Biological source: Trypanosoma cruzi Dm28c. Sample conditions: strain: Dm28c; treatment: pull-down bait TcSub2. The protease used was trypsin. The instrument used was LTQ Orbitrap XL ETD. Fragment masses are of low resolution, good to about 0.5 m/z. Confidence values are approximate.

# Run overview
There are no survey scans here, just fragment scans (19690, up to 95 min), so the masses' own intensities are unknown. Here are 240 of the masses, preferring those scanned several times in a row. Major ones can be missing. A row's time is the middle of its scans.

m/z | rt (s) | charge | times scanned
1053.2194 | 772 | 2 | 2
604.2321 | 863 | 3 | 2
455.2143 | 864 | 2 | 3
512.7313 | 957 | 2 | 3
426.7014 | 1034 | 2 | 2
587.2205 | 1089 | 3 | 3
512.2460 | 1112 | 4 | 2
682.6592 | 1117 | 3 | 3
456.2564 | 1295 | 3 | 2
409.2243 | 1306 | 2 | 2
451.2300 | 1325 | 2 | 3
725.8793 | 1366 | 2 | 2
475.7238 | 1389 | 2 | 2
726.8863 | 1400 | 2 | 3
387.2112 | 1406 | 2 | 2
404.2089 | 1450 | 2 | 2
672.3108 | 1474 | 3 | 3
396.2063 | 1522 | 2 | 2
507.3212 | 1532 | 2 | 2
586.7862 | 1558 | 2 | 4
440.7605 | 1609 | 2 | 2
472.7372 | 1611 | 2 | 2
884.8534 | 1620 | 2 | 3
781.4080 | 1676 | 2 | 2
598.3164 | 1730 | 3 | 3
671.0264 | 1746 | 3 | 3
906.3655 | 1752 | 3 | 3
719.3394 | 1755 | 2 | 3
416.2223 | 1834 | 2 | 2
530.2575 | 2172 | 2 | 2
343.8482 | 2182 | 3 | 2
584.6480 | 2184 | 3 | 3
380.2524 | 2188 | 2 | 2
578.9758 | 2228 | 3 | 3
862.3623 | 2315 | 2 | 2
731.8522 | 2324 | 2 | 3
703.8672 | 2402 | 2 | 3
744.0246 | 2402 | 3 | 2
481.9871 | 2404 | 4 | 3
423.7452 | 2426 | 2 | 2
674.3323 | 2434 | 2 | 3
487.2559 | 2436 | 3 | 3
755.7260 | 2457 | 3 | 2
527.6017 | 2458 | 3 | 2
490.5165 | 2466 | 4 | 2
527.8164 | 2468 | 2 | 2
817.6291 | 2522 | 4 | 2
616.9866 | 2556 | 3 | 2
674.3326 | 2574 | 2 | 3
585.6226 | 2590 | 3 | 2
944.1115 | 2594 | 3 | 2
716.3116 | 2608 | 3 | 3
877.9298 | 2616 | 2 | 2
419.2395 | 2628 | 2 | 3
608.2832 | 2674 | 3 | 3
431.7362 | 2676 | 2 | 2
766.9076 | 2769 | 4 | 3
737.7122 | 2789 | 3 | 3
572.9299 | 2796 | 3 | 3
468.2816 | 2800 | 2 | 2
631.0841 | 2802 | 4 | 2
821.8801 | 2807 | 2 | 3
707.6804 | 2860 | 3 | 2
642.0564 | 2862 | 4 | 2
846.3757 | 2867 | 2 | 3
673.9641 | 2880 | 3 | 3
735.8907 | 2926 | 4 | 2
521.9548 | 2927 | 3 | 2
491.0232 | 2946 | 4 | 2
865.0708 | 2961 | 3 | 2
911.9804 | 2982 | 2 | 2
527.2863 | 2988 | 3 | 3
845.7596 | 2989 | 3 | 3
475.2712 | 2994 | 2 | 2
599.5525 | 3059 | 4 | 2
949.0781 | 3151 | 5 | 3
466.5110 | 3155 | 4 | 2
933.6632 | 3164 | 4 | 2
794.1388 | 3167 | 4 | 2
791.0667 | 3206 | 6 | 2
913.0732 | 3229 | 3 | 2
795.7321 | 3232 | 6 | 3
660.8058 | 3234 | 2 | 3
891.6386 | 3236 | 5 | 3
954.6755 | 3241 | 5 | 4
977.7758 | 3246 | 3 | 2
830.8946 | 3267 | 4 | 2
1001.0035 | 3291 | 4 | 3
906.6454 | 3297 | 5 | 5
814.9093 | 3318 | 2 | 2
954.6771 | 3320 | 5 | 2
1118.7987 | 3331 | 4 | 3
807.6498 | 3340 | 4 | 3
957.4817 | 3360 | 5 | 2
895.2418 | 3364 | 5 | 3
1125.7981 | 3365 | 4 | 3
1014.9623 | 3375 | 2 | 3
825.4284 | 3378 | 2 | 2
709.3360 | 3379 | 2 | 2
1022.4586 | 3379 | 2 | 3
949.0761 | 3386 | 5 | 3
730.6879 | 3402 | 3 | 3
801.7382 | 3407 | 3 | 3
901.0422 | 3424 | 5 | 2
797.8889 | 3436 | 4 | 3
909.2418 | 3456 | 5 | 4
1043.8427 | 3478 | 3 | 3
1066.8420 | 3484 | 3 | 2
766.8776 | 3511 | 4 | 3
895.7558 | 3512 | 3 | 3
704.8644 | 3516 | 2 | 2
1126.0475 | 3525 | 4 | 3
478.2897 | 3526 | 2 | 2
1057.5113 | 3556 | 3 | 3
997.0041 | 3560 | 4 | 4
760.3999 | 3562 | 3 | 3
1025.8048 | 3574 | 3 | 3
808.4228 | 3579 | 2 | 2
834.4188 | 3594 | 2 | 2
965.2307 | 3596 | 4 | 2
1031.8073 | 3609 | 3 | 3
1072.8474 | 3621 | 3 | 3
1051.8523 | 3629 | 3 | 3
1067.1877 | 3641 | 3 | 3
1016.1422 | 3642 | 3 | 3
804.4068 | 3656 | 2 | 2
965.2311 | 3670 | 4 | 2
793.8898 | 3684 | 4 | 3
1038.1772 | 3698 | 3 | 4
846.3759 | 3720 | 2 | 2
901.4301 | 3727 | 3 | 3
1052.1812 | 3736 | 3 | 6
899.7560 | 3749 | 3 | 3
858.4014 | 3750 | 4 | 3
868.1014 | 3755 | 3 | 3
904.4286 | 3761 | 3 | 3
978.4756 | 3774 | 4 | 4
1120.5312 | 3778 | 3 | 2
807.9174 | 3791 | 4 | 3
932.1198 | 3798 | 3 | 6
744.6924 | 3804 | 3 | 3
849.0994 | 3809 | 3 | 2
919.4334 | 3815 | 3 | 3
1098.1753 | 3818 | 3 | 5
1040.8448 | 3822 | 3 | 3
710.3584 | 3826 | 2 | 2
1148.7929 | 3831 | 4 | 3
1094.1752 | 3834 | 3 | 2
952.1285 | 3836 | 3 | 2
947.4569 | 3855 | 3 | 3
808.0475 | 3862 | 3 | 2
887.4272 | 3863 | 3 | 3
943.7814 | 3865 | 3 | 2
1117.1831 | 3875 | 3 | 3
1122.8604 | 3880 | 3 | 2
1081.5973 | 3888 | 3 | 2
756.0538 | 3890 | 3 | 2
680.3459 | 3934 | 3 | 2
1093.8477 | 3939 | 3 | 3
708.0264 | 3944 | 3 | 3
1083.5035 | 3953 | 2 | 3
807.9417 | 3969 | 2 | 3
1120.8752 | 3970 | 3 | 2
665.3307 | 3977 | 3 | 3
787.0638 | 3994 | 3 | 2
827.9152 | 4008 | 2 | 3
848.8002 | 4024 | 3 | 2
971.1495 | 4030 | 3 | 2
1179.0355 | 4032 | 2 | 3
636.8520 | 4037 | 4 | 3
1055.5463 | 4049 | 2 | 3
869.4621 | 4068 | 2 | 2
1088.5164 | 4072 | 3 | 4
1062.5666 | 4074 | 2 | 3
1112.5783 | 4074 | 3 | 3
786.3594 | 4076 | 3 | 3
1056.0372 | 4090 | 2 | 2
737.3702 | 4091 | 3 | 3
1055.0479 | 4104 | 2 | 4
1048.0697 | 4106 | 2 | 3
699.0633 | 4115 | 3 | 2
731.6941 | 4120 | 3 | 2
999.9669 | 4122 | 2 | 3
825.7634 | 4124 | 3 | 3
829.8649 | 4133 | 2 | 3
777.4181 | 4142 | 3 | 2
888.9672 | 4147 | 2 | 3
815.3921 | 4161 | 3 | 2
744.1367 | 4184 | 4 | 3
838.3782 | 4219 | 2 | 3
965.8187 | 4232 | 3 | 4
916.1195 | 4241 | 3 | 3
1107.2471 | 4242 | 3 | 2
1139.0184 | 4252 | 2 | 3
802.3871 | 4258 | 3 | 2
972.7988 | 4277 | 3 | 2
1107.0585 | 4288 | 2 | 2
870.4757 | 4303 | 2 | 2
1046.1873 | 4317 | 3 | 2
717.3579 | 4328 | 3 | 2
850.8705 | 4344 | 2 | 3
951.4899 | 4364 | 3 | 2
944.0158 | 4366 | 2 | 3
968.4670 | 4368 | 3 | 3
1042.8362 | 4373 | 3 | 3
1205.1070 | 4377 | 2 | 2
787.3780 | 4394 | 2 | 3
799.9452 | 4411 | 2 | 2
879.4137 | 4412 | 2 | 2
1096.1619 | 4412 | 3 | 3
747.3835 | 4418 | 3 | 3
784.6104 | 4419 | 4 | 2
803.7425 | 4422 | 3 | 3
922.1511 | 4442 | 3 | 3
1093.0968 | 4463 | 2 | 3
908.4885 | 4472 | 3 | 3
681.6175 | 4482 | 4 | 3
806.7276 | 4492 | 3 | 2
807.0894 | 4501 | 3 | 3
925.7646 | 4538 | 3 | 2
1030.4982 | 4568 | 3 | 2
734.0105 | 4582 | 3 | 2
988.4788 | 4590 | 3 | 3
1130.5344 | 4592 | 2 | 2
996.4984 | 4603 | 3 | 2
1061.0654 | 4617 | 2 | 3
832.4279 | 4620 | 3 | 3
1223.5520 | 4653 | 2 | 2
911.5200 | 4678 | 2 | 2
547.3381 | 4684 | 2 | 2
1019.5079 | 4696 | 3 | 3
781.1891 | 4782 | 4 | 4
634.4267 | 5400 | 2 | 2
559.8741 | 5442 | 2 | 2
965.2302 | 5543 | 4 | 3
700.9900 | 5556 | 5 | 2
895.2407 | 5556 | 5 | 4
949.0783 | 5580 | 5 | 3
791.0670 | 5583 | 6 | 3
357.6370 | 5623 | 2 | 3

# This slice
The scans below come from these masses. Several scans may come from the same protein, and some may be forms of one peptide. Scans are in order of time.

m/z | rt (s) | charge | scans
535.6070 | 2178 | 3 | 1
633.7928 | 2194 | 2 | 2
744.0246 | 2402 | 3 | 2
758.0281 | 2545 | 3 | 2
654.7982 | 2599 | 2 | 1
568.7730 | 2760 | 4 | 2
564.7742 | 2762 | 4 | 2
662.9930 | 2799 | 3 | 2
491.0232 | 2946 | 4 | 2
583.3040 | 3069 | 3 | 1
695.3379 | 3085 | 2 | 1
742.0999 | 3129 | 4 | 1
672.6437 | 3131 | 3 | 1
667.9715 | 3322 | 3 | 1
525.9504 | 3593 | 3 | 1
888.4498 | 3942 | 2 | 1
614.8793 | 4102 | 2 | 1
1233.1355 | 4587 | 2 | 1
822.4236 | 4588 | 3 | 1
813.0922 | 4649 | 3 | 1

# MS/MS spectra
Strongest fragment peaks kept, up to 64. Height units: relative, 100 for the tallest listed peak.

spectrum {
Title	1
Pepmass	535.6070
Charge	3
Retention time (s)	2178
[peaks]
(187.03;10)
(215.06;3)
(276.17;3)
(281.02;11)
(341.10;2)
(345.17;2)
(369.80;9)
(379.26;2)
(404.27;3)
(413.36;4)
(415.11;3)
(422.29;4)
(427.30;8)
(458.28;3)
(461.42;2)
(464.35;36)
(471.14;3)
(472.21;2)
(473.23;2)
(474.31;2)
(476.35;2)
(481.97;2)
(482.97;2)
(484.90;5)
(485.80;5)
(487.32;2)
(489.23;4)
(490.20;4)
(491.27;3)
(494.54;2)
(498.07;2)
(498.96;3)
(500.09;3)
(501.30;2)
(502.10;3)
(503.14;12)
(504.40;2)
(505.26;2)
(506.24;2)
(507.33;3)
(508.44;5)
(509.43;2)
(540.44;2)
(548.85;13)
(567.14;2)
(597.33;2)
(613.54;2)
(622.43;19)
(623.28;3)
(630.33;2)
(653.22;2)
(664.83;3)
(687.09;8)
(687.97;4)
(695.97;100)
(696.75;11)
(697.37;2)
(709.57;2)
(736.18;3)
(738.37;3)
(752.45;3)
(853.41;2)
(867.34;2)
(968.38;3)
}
Proposed peptide: TIFFKDDGNYKTR (99%)
Matched peaks: 276.17 y2; 404.27 y3; 738.37 y6; 369.80 y6^2; 853.41 y7; 427.30 y7^2; 968.38 y8; 484.90 y8^2; 548.85 y9^2; 622.43 y10^2; 695.97 y11^2; 464.35 y11^3; 215.06 b2; 867.34 b7; 187.03 a2

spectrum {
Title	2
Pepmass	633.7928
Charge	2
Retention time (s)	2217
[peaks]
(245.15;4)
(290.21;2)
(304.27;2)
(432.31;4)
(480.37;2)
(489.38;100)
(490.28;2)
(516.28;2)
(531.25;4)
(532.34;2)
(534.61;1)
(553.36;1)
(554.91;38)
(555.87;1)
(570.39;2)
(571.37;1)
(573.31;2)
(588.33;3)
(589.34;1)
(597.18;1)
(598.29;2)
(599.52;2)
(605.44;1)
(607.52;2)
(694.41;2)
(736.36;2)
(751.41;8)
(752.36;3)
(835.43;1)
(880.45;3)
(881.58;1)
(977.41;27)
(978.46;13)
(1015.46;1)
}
Proposed peptide: SAMPEGYVQER (99%)
Matched peaks: 304.27 y2; 432.31 y3; 531.25 y4; 694.41 y5; 751.41 y6; 880.45 y7; 977.41 y8; 489.38 y8^2; 554.91 y9^2; 290.21 b3; 516.28 b5; 573.31 b6; 736.36 b7; 835.43 b8; 480.37 y8-H2O^2; 752.36 y6 iso1; 881.58 y7 iso1; 978.46 y8 iso1

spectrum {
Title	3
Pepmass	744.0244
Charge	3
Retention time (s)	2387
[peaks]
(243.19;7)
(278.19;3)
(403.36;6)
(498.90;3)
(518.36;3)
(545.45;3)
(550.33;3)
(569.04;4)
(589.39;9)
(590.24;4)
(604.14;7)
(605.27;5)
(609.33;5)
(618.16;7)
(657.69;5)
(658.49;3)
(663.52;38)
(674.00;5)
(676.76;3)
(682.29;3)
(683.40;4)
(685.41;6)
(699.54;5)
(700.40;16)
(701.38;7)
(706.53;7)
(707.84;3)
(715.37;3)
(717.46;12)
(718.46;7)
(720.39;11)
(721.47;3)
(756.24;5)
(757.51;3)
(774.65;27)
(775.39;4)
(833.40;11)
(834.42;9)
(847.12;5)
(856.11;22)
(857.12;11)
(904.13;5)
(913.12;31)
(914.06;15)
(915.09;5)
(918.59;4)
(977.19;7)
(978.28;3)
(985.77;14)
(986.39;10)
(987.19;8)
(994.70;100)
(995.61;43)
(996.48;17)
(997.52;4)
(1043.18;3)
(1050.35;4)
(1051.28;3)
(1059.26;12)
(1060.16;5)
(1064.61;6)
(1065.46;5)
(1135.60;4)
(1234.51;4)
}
Proposed peptide: LEYNYNSHNVYIMADKQK (99%)
Matched peaks: 403.36 y3; 518.36 y4; 589.39 y5; 720.39 y6; 833.40 y7; 996.48 y8; 674.00 y11^2; 717.46 y12^2; 774.65 y13^2; 856.11 y14^2; 913.12 y15^2; 994.70 y16^2; 663.52 y16^3; 1059.26 y17^2; 243.19 b2; 683.40 b5; 1135.60 b9; 1234.51 b10; 699.54 b11^2; 985.77 y16-H2O^2; 700.40 y17-H2O^3; 590.24 y5 iso1; 721.47 y6 iso1; 997.52 y8 iso1

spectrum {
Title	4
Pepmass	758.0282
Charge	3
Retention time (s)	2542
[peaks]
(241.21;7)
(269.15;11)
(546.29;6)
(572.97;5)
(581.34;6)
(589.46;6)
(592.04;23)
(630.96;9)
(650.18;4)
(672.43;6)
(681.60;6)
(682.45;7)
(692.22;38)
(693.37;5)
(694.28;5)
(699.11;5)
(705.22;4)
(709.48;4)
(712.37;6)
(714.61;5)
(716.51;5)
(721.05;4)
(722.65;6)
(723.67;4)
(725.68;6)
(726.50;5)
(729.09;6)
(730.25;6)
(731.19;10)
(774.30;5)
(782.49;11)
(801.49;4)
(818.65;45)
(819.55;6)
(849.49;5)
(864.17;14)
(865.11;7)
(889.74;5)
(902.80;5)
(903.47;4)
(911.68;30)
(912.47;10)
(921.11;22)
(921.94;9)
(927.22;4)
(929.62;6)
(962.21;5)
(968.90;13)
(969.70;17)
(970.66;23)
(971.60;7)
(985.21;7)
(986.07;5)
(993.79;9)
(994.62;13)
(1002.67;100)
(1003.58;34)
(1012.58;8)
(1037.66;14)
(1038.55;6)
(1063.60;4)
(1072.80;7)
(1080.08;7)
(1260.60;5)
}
Proposed peptide: (+26)-LEYNYNSHNVYIM(ox)ADKQK (70%) or something unlisted (30%)
Matched peaks: 589.46 y5; 849.49 y7; 1012.58 y8; 782.49 y13^2; 864.17 y14^2; 921.11 y15^2; 1002.67 y16^2; 269.15 b2; 546.29 b4; 581.34 b9^2; 1260.60 b10; 630.96 b10^2; 712.37 b11^2; 1063.60 b17^2; 692.22 b5-NH3; 241.21 a2; 993.79 y16-H2O^2 or y16-NH3^2; 693.37 b5-NH3 iso1

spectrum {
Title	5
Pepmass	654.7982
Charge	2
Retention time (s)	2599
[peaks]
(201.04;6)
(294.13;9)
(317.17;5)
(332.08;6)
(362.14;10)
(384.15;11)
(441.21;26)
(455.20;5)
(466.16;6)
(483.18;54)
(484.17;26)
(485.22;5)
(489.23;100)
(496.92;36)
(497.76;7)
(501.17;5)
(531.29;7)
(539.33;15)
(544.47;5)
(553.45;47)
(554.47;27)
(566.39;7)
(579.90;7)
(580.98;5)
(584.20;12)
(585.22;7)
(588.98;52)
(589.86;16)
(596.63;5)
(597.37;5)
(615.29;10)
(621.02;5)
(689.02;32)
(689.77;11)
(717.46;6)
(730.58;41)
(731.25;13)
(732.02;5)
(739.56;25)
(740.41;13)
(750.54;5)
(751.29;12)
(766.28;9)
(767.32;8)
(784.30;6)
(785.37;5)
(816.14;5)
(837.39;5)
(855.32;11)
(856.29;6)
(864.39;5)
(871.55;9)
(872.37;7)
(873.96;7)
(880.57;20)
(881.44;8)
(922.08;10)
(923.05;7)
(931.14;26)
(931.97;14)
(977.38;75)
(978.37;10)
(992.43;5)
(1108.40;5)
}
Compared with scan 2, the neutral mass is about 42.01 Da heavier. The peaks in common include that scan's y4, y6, y7, y8 and y8^2. Shifted by that mass: that scan's b3 to 332.08, b6 to 615.29.
Proposed peptide: (ac)-SAMPEGYVQER (70%) or something unlisted (30%)
Matched peaks: 531.29 y4; 751.29 y6; 880.57 y7; 977.38 y8; 489.23 y8^2; 1108.40 y9; 201.04 b2; 332.08 b3; 615.29 b6; 597.37 b6-H2O; 881.44 y7 iso1; 978.37 y8 iso1

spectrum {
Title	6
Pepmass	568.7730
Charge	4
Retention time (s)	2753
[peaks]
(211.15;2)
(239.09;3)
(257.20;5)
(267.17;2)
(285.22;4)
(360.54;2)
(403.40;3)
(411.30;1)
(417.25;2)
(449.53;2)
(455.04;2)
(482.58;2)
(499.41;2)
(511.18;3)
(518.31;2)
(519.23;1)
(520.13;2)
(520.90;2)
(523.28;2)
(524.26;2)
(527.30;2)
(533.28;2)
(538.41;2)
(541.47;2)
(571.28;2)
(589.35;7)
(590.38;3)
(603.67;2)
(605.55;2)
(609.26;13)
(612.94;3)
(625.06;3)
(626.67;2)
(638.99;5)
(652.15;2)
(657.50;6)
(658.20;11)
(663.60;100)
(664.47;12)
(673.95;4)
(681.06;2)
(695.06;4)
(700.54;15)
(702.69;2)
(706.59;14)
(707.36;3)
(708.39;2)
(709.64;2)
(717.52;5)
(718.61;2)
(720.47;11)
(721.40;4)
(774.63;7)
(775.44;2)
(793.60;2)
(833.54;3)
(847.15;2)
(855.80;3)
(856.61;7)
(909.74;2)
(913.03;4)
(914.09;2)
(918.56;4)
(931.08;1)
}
Compared with scan 3, this peptide measures about 42.01 Da heavier. Shared peaks include scan 3's y4, y6, y7, y11^2, y12^2, y13^2, y15^2 and y16^3. Moved by the same mass: scan 3's b2 to 285.22.
Proposed peptide: (ac)-LEYNYNSHNVYIMADKQK (80%) or something unlisted (20%)
Matched peaks: 403.40 y3; 518.31 y4; 720.47 y6; 833.54 y7; 673.95 y11^2; 717.52 y12^2; 774.63 y13^2; 913.03 y15^2; 609.26 y15^3; 663.60 y16^3; 706.59 y17^3; 285.22 b2; 638.99 b10^2; 700.54 y17-H2O^3; 721.40 y6 iso1

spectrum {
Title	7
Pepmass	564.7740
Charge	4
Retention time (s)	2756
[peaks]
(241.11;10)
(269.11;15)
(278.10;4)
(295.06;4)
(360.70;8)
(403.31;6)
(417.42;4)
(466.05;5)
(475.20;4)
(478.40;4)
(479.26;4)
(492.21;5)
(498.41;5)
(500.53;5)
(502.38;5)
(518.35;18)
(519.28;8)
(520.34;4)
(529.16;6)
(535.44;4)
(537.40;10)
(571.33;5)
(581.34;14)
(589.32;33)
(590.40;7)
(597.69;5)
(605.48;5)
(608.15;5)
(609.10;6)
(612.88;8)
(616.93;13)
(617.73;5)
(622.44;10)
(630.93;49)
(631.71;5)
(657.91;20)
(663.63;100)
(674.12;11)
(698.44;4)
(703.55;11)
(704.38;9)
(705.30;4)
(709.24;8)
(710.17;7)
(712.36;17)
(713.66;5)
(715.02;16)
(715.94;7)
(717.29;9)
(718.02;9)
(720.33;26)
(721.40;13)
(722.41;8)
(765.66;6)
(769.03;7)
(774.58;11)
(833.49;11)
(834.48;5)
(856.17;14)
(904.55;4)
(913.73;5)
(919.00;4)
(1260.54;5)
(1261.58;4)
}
Relative to scan 3, this peptide measures about 26.02 Da heavier. The peaks in common include that scan's y5, y6, y7, y11^2, y12^2, y13^2, y14^2 and y16^3. Moved by the same mass, divided by the ion's charge: scan 3's b2 to 269.11, b5 to 709.24, b10 to 1260.54, b11^2 to 712.36.
Proposed peptide: (+26)-LEYNYNSHNVYIMADKQK (70%) or something unlisted (30%)
Matched peaks: 403.31 y3; 518.35 y4; 589.32 y5; 720.33 y6; 360.70 y6^2; 833.49 y7; 605.48 y10^2; 674.12 y11^2; 717.29 y12^2; 774.58 y13^2; 856.17 y14^2; 663.63 y16^3; 269.11 b2; 709.24 b5; 581.34 b9^2; 1260.54 b10; 630.93 b10^2; 712.36 b11^2; 769.03 b12^2; 571.33 y5-H2O; 529.16 b4-NH3; 241.11 a2; 519.28 y4 iso1; 590.40 y5 iso1; 721.40 y6 iso1; 1261.58 b10 iso1

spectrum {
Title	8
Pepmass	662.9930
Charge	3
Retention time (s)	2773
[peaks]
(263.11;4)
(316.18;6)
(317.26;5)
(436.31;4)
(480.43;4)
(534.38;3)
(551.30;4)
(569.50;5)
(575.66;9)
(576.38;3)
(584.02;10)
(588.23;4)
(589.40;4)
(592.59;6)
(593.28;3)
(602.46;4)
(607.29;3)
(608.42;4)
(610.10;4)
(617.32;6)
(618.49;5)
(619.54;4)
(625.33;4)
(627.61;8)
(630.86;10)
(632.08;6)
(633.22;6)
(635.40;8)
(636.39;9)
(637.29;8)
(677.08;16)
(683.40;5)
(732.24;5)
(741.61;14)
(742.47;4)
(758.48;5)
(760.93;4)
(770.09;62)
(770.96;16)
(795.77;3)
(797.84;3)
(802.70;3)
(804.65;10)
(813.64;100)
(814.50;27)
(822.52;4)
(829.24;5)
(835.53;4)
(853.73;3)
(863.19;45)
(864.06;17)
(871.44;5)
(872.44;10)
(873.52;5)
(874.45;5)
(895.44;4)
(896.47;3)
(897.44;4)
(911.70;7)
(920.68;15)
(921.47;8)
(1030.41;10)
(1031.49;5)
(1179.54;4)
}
Proposed peptide: FS(fo)VSGEGEGDATYGKLTLK (50%) or (fo)-FSVSGEGEGDATYGKLTLK (40%)
Matched peaks (top candidate): 602.46 y5; 822.52 y7; 584.02 y11^2; 677.08 y13^2; 741.61 y14^2; 770.09 y15^2; 813.64 y16^2; 863.19 y17^2; 920.68 y18^2; 263.11 b2; 635.40 b6; 617.32 b6-H2O; 575.66 y17^3 or y11-NH3^2

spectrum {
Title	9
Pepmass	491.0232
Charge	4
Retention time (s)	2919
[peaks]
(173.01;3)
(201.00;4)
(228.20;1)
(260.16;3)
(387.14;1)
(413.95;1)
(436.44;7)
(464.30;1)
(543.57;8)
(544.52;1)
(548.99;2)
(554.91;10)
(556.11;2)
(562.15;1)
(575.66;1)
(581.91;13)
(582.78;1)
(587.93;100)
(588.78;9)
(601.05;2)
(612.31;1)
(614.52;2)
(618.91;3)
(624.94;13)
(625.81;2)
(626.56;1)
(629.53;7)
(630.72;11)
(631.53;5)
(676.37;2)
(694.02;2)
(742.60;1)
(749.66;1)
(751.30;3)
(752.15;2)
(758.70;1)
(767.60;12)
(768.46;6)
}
Proposed peptide: AEVKFEGDTLVNRIELK (99%)
Matched peaks: 260.16 y2; 436.44 y7^2; 543.57 y9^2; 629.53 y11^2; 694.02 y12^2; 767.60 y13^2; 554.91 y14^3; 587.93 y15^3; 630.72 y16^3; 201.00 b2; 581.91 y15-H2O^3; 624.94 y16-H2O^3; 173.01 a2

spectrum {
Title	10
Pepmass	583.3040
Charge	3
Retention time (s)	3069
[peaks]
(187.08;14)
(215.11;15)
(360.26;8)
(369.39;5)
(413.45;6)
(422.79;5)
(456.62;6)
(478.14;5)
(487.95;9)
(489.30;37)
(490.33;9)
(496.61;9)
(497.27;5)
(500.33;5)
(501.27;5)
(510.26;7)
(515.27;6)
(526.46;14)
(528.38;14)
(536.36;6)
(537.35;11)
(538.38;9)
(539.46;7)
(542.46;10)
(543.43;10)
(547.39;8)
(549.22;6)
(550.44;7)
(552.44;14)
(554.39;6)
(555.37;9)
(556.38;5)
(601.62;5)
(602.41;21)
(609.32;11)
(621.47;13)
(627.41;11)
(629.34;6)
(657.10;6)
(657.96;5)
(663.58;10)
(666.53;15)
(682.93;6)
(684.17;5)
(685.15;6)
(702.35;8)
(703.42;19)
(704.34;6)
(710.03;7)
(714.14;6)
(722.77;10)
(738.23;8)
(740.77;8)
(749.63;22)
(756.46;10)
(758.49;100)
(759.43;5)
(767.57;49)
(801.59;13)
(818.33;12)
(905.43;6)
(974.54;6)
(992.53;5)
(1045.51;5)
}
Proposed peptide: TIALEVESSDTIENVK (99%)
Matched peaks: 360.26 y3; 489.30 y4; 602.41 y5; 703.42 y6; 818.33 y7; 905.43 y8; 992.53 y9; 496.61 y9^2; 767.57 y14^2; 215.11 b2; 528.38 b5; 627.41 b6; 756.46 b7; 1045.51 b10; 801.59 b15^2; 974.54 y9-H2O; 487.95 y9-H2O^2; 552.44 y10-H2O^2; 666.53 y12-H2O^2; 758.49 y14-H2O^2; 510.26 b5-H2O; 609.32 b6-H2O; 621.47 b12-H2O^2; 187.08 a2; 500.33 a5; 490.33 y4 iso1; 704.34 y6 iso1

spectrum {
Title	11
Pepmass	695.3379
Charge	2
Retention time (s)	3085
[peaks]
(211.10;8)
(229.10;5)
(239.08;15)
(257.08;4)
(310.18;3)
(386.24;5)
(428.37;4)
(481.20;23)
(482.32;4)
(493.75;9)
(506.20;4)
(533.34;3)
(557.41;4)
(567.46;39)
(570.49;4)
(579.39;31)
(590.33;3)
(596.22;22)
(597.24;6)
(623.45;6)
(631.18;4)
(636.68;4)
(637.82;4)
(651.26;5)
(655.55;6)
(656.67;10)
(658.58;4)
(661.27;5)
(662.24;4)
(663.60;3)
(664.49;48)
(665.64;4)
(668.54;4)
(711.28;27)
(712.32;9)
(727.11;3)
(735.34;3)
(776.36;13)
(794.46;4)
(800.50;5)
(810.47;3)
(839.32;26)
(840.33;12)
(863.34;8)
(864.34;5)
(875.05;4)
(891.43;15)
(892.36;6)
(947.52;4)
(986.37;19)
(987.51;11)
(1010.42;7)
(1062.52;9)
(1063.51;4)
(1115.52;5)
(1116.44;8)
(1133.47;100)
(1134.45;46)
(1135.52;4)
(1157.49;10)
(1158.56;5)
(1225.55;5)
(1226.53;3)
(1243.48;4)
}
Proposed peptide: (ac)-TIFFKDDGNYK (80%) or something unlisted (20%)
Matched peaks: 310.18 y2; 481.20 y4; 596.22 y5; 711.28 y6; 839.32 y7; 986.37 y8; 493.75 y8^2; 1133.47 y9; 567.46 y9^2; 257.08 b2; 794.46 b6; 1243.48 b10; 1115.52 y9-H2O; 1116.44 y9-NH3; 239.08 b2-H2O; 386.24 b3-H2O; 533.34 b4-H2O; 661.27 b5-H2O; 776.36 b6-H2O; 891.43 b7-H2O; 1062.52 b9-H2O; 1225.55 b10-H2O; 229.10 a2; 482.32 y4 iso1; 597.24 y5 iso1; 712.32 y6 iso1; 840.33 y7 iso1; 987.51 y8 iso1; 1134.45 y9 iso1

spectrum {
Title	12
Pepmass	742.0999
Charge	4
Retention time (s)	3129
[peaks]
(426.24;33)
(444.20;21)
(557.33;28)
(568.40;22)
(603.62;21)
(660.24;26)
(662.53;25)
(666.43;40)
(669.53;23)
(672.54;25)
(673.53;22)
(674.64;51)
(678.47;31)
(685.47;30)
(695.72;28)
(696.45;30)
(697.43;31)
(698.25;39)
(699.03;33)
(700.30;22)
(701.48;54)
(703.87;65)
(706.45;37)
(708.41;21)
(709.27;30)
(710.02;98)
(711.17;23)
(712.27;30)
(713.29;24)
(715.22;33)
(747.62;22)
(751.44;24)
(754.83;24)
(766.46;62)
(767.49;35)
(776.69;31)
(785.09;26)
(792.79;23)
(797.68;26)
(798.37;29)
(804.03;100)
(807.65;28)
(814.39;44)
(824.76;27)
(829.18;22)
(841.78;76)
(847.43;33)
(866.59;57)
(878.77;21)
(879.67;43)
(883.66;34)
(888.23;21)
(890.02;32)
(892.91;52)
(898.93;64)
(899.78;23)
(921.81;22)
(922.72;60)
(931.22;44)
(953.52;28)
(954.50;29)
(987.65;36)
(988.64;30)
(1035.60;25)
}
Proposed peptide: (fo)-EDGNILGHKLEYNYNSHNVYIMADK (55%) or something unlisted (45%)
Matched peaks: 953.52 y8; 785.09 y13^2; 866.59 y14^2; 931.22 y15^2; 987.65 y16^2; 804.03 y20^3; 879.67 y22^3; 444.20 b4; 557.33 b5; 709.27 b7-H2O

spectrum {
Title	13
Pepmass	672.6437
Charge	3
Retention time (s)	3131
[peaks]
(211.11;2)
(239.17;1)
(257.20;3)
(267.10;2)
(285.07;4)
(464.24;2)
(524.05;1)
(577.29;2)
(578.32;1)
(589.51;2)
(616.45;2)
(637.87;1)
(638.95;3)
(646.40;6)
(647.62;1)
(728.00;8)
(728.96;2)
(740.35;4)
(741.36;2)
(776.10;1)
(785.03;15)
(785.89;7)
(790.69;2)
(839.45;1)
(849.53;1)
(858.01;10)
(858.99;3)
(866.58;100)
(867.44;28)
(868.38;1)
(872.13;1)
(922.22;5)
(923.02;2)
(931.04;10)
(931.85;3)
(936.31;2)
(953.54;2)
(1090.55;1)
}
Proposed peptide: (ac)-LEYNYNSHNVYIMADK (85%) or something unlisted (15%)
Matched peaks: 464.24 y4; 577.29 y5; 740.35 y6; 1090.55 y9; 646.40 y11^2; 728.00 y12^2; 785.03 y13^2; 866.58 y14^2; 931.04 y15^2; 285.07 b2; 638.95 b10^2; 267.10 b2-H2O; 257.20 a2; 741.36 y6 iso1

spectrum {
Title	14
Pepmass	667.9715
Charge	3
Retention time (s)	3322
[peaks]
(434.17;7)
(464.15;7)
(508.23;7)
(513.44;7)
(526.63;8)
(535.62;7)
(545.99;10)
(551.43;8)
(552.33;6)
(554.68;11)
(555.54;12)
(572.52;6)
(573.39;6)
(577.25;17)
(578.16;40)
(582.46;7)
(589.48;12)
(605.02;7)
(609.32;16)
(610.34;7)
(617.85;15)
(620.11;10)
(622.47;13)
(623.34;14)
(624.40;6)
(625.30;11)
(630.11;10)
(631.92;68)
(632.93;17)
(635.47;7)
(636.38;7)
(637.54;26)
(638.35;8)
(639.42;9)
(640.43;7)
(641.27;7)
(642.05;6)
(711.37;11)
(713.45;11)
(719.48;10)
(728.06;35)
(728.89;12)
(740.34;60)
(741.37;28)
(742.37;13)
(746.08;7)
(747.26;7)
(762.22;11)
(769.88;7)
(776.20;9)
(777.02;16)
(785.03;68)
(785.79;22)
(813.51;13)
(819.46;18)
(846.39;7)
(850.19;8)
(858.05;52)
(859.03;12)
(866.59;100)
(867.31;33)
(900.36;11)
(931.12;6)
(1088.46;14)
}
Compared with scan 13, this peptide measures about 14.02 Da lighter. Shared peaks include that scan's y4, y5, y6, y12^2, y13^2, y14^2 and y15^2. Shifted by that mass, divided by the ion's charge: that scan's b10^2 to 631.92.
Proposed peptide: (fo)-LEYNYNSHNVYIMADK (80%) or something unlisted (20%)
Matched peaks: 464.15 y4; 577.25 y5; 740.34 y6; 545.99 y9^2; 589.48 y10^2; 728.06 y12^2; 785.03 y13^2; 866.59 y14^2; 578.16 y14^3; 931.12 y15^2; 434.17 b3; 711.37 b5; 582.46 b9^2; 631.92 b10^2; 713.45 b11^2; 769.88 b12^2; 741.37 y6 iso1

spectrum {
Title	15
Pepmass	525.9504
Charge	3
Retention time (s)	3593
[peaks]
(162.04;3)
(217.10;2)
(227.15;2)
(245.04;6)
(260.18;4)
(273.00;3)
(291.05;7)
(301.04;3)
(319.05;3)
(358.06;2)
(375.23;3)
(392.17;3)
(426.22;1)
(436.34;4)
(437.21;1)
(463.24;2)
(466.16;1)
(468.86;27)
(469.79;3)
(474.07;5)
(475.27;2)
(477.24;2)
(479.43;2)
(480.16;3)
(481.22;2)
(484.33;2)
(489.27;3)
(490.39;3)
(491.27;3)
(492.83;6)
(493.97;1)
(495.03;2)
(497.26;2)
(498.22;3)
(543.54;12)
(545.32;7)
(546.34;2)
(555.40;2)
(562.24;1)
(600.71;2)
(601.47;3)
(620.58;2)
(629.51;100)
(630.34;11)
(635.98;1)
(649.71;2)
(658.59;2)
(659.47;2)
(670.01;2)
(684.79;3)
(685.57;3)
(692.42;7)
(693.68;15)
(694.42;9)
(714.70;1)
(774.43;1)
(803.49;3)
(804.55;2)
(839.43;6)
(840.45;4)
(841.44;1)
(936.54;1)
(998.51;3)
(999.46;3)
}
Against scan 9, this peptide measures about 385.23 Da lighter. Recurring here: that scan's y2, y7^2, y9^2, y11^2 and y12^2.
Proposed peptide: (ac)-FEGDTLVNRIELK (75%) or something unlisted (25%)
Matched peaks: 260.18 y2; 436.34 y7^2; 492.83 y8^2; 543.54 y9^2; 629.51 y11^2; 693.68 y12^2; 319.05 b2; 301.04 b2-H2O; 162.04 a1; 291.05 a2

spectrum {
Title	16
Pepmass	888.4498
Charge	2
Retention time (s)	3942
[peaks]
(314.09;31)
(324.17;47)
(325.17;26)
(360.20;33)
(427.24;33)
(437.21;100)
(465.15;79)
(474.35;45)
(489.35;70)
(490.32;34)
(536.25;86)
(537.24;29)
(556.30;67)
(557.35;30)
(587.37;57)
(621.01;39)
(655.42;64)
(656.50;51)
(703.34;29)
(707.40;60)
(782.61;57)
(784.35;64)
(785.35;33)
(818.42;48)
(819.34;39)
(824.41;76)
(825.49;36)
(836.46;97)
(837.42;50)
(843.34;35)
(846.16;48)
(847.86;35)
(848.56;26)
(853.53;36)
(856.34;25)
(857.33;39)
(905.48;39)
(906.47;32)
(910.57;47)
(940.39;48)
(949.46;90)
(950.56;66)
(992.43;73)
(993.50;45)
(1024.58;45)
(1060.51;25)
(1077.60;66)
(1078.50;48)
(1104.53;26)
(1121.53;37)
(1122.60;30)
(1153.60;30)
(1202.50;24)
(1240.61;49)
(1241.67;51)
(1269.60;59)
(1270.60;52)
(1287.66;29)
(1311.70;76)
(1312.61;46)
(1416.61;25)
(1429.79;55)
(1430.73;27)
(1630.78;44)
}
Compared with scan 10, this peptide measures about 27.99 Da heavier. The peaks in common include that scan's y3, y4, y6, y7, y8 and y9. Moved by the same mass: that scan's b5 to 556.30, b6 to 655.42, b7 to 784.35.
Proposed peptide: (fo)-TIALEVESSDTIENVK (85%) or something unlisted (15%)
Matched peaks: 360.20 y3; 489.35 y4; 703.34 y6; 818.42 y7; 905.48 y8; 992.43 y9; 1121.53 y10; 314.09 b3; 427.24 b4; 556.30 b5; 655.42 b6; 784.35 b7; 1287.66 b12; 1416.61 b13; 1104.53 y10-NH3; 1202.50 y11-H2O; 557.35 b5 iso1; 785.35 b7 iso1; 993.50 y9 iso1; 1122.60 y10 iso1

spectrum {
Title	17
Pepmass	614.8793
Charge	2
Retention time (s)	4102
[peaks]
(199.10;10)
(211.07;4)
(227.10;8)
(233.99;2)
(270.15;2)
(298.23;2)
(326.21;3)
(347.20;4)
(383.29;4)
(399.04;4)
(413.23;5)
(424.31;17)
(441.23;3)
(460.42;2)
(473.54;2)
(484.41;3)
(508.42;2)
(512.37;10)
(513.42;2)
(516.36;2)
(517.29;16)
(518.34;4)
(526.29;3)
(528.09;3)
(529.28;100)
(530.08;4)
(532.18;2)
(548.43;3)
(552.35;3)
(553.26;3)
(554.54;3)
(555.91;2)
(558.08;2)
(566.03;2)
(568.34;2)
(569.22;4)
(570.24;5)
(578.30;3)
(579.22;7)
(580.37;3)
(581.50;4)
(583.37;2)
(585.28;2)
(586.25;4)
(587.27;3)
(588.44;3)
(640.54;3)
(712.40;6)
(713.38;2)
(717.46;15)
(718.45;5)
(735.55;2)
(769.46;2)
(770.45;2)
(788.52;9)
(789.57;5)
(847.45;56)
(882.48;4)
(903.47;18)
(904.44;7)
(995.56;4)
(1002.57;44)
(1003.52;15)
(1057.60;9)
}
Proposed peptide: LIVDAISGLLSK (99%)
Matched peaks: 347.20 y3; 460.42 y4; 517.29 y5; 717.46 y7; 788.52 y8; 903.47 y9; 1002.57 y10; 227.10 b2; 326.21 b3; 441.23 b4; 512.37 b5; 712.40 b7; 769.46 b8; 882.48 b9; 995.56 b10; 586.25 y6-H2O; 770.45 y8-H2O; 424.31 b4-NH3; 199.10 a2; 298.23 a3; 413.23 a4; 513.42 b5 iso1; 518.34 y5 iso1; 713.38 b7 iso1; 718.45 y7 iso1; 789.57 y8 iso1; 904.44 y9 iso1; 1003.52 y10 iso1

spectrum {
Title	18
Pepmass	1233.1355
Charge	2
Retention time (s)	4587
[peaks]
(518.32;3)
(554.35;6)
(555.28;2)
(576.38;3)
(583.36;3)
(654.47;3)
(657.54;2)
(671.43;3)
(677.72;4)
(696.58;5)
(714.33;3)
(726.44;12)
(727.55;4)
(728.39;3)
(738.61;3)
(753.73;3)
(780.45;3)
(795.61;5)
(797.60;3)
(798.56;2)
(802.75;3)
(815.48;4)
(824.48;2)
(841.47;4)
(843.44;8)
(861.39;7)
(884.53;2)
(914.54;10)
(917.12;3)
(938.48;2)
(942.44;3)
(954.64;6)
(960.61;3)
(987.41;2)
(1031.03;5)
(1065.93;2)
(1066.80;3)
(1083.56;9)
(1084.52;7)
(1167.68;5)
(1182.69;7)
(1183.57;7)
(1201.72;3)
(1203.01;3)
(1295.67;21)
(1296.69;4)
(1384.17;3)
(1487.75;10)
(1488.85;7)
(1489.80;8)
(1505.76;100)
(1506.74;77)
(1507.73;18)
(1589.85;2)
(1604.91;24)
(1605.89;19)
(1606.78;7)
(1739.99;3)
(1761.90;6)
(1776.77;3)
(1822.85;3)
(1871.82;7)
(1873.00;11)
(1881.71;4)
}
Proposed peptide: GEELFT(fo)GVVPILVELDGDVNGHK (35%) or something unlisted (65%)
Matched peaks: 554.35 y5; 726.44 y7; 841.47 y8; 954.64 y9; 1083.56 y10; 1182.69 y11; 1295.67 y12; 1505.76 y14; 1604.91 y15; 576.38 b5; 861.39 b8; 960.61 b9; 1739.99 b16; 824.48 y8-NH3; 1487.75 y14-H2O; 1873.00 y18-NH3; 843.44 b8-H2O; 942.44 b9-H2O; 555.28 y5 iso1; 727.55 y7 iso1; 1084.52 y10 iso1; 1296.69 y12 iso1; 1506.74 y14 iso1; 1605.89 y15 iso1

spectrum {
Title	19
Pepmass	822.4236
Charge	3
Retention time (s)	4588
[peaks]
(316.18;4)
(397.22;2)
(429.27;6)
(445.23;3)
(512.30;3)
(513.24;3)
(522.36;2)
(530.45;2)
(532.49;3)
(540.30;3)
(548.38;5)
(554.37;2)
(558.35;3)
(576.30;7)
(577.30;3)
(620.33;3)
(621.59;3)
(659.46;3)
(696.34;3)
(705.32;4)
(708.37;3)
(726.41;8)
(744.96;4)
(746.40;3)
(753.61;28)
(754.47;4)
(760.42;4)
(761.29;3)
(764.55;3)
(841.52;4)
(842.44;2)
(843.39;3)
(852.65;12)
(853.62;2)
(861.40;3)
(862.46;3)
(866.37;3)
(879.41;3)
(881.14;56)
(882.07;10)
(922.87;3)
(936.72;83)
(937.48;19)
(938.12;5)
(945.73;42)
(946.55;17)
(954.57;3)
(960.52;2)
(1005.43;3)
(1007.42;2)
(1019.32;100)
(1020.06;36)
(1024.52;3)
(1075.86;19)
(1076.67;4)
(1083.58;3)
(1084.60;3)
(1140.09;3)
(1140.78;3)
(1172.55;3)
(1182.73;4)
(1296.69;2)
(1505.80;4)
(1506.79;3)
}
Proposed peptide: GEELFT(fo)GVVPILVELDGDVNGHK (90%)
Matched peaks: 554.37 y5; 726.41 y7; 841.52 y8; 954.57 y9; 1083.58 y10; 1182.73 y11; 1505.80 y14; 753.61 y14^2; 852.65 y16^2; 881.14 y17^2; 945.73 y18^2; 1019.32 y19^2; 1075.86 y20^2; 1140.09 y21^2; 316.18 b3; 429.27 b4; 576.30 b5; 705.32 b6; 861.40 b8; 960.52 b9; 708.37 y7-H2O; 936.72 y18-H2O^2; 558.35 b5-H2O; 577.30 b5 iso1; 842.44 y8 iso1; 1506.79 y14 iso1

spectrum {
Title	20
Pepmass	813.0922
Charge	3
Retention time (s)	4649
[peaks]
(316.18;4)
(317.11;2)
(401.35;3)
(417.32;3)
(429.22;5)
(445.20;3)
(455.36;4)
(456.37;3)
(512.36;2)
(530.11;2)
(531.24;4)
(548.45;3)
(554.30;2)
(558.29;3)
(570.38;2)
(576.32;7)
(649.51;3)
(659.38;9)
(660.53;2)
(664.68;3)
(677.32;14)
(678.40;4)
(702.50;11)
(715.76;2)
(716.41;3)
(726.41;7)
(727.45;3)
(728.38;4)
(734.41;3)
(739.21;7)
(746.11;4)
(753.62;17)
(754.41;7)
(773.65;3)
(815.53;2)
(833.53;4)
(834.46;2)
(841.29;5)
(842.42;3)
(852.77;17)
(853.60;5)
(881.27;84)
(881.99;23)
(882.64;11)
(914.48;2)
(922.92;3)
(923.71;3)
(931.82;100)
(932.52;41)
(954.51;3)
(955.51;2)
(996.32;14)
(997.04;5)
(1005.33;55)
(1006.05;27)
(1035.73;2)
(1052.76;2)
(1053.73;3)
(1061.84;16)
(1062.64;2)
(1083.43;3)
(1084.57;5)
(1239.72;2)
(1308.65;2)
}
Relative to scan 19, the neutral mass is about 27.99 Da lighter. The peaks in common include scan 19's b4, b5, y5, y7, y9, y14^2, y16^2 and y17^2. Shifted by that mass, divided by the ion's charge: that scan's b6 to 677.32, b8 to 833.53, b9 to 932.52, y18^2 to 931.82, y19^2 to 1005.33.
Proposed peptide: GEELFTGVVPILVELDGDVNGHK (99%)
Matched peaks: 455.36 y4; 554.30 y5; 726.41 y7; 954.51 y9; 753.62 y14^2; 852.77 y16^2; 881.27 y17^2; 931.82 y18^2; 1005.33 y19^2; 1061.84 y20^2; 316.18 b3; 429.22 b4; 576.32 b5; 677.32 b6; 734.41 b7; 833.53 b8; 932.52 b9; 996.32 y19-H2O^2; 558.29 b5-H2O; 659.38 b6-H2O; 716.41 b7-H2O; 914.48 b9-H2O; 702.50 y20-NH3^3 or y20-H2O^3; 660.53 b6-H2O iso1; 678.40 b6 iso1; 727.45 y7 iso1; 834.46 b8 iso1

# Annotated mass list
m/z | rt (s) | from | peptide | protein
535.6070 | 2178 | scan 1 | TIFFKDDGNYKTR | GFP
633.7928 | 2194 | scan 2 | SAMPEGYVQER | GFP
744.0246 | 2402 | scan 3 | LEYNYNSHNVYIMADKQK | GFP
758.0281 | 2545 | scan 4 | (+26)-LEYNYNSHNVYIM(ox)ADKQK (uncertain) | GFP, if the peptide is right
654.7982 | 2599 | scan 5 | (ac)-SAMPEGYVQER (uncertain) | GFP, if the peptide is right
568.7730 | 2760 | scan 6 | (ac)-LEYNYNSHNVYIMADKQK (uncertain) | GFP, if the peptide is right
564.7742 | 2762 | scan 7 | (+26)-LEYNYNSHNVYIMADKQK (uncertain) | GFP, if the peptide is right
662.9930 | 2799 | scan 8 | FS(fo)VSGEGEGDATYGKLTLK (site uncertain) | GFP
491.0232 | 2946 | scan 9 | AEVKFEGDTLVNRIELK | GFP
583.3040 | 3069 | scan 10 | TIALEVESSDTIENVK | FUS1 (or a close relative)
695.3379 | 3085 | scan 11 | (ac)-TIFFKDDGNYK (uncertain) | GFP, if the peptide is right
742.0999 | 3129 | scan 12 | (fo)-EDGNILGHKLEYNYNSHNVYIMADK (uncertain) | GFP, if the peptide is right
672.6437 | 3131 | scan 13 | (ac)-LEYNYNSHNVYIMADK | GFP
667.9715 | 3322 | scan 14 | (fo)-LEYNYNSHNVYIMADK (uncertain) | GFP, if the peptide is right
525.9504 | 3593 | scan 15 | (ac)-FEGDTLVNRIELK (uncertain) | GFP, if the peptide is right
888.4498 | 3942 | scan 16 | (fo)-TIALEVESSDTIENVK | FUS1 (or a close relative)
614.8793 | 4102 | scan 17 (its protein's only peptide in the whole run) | LIVDAISGLLSK | TOG domain-containing protein (V5BWD5) (rests on one peptide)
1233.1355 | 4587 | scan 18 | GEELFT(fo)GVVPILVELDGDVNGHK (only a guess) | GFP, if the peptide is right
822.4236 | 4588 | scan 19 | GEELFT(fo)GVVPILVELDGDVNGHK | GFP
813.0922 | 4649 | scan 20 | GEELFTGVVPILVELDGDVNGHK | GFP

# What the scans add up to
- Scans 1, 2, 3, 8, 9, 13, 19 and 20: 7 peptides of Green fluorescent protein (GFP, P42212, Aequorea victoria). These scans cover residues 4-45, 86-126 and 141-158 of its 238 residues. Scans 4, 5, 6, 7, 11, 12, 14, 15 and 18 may belong here too.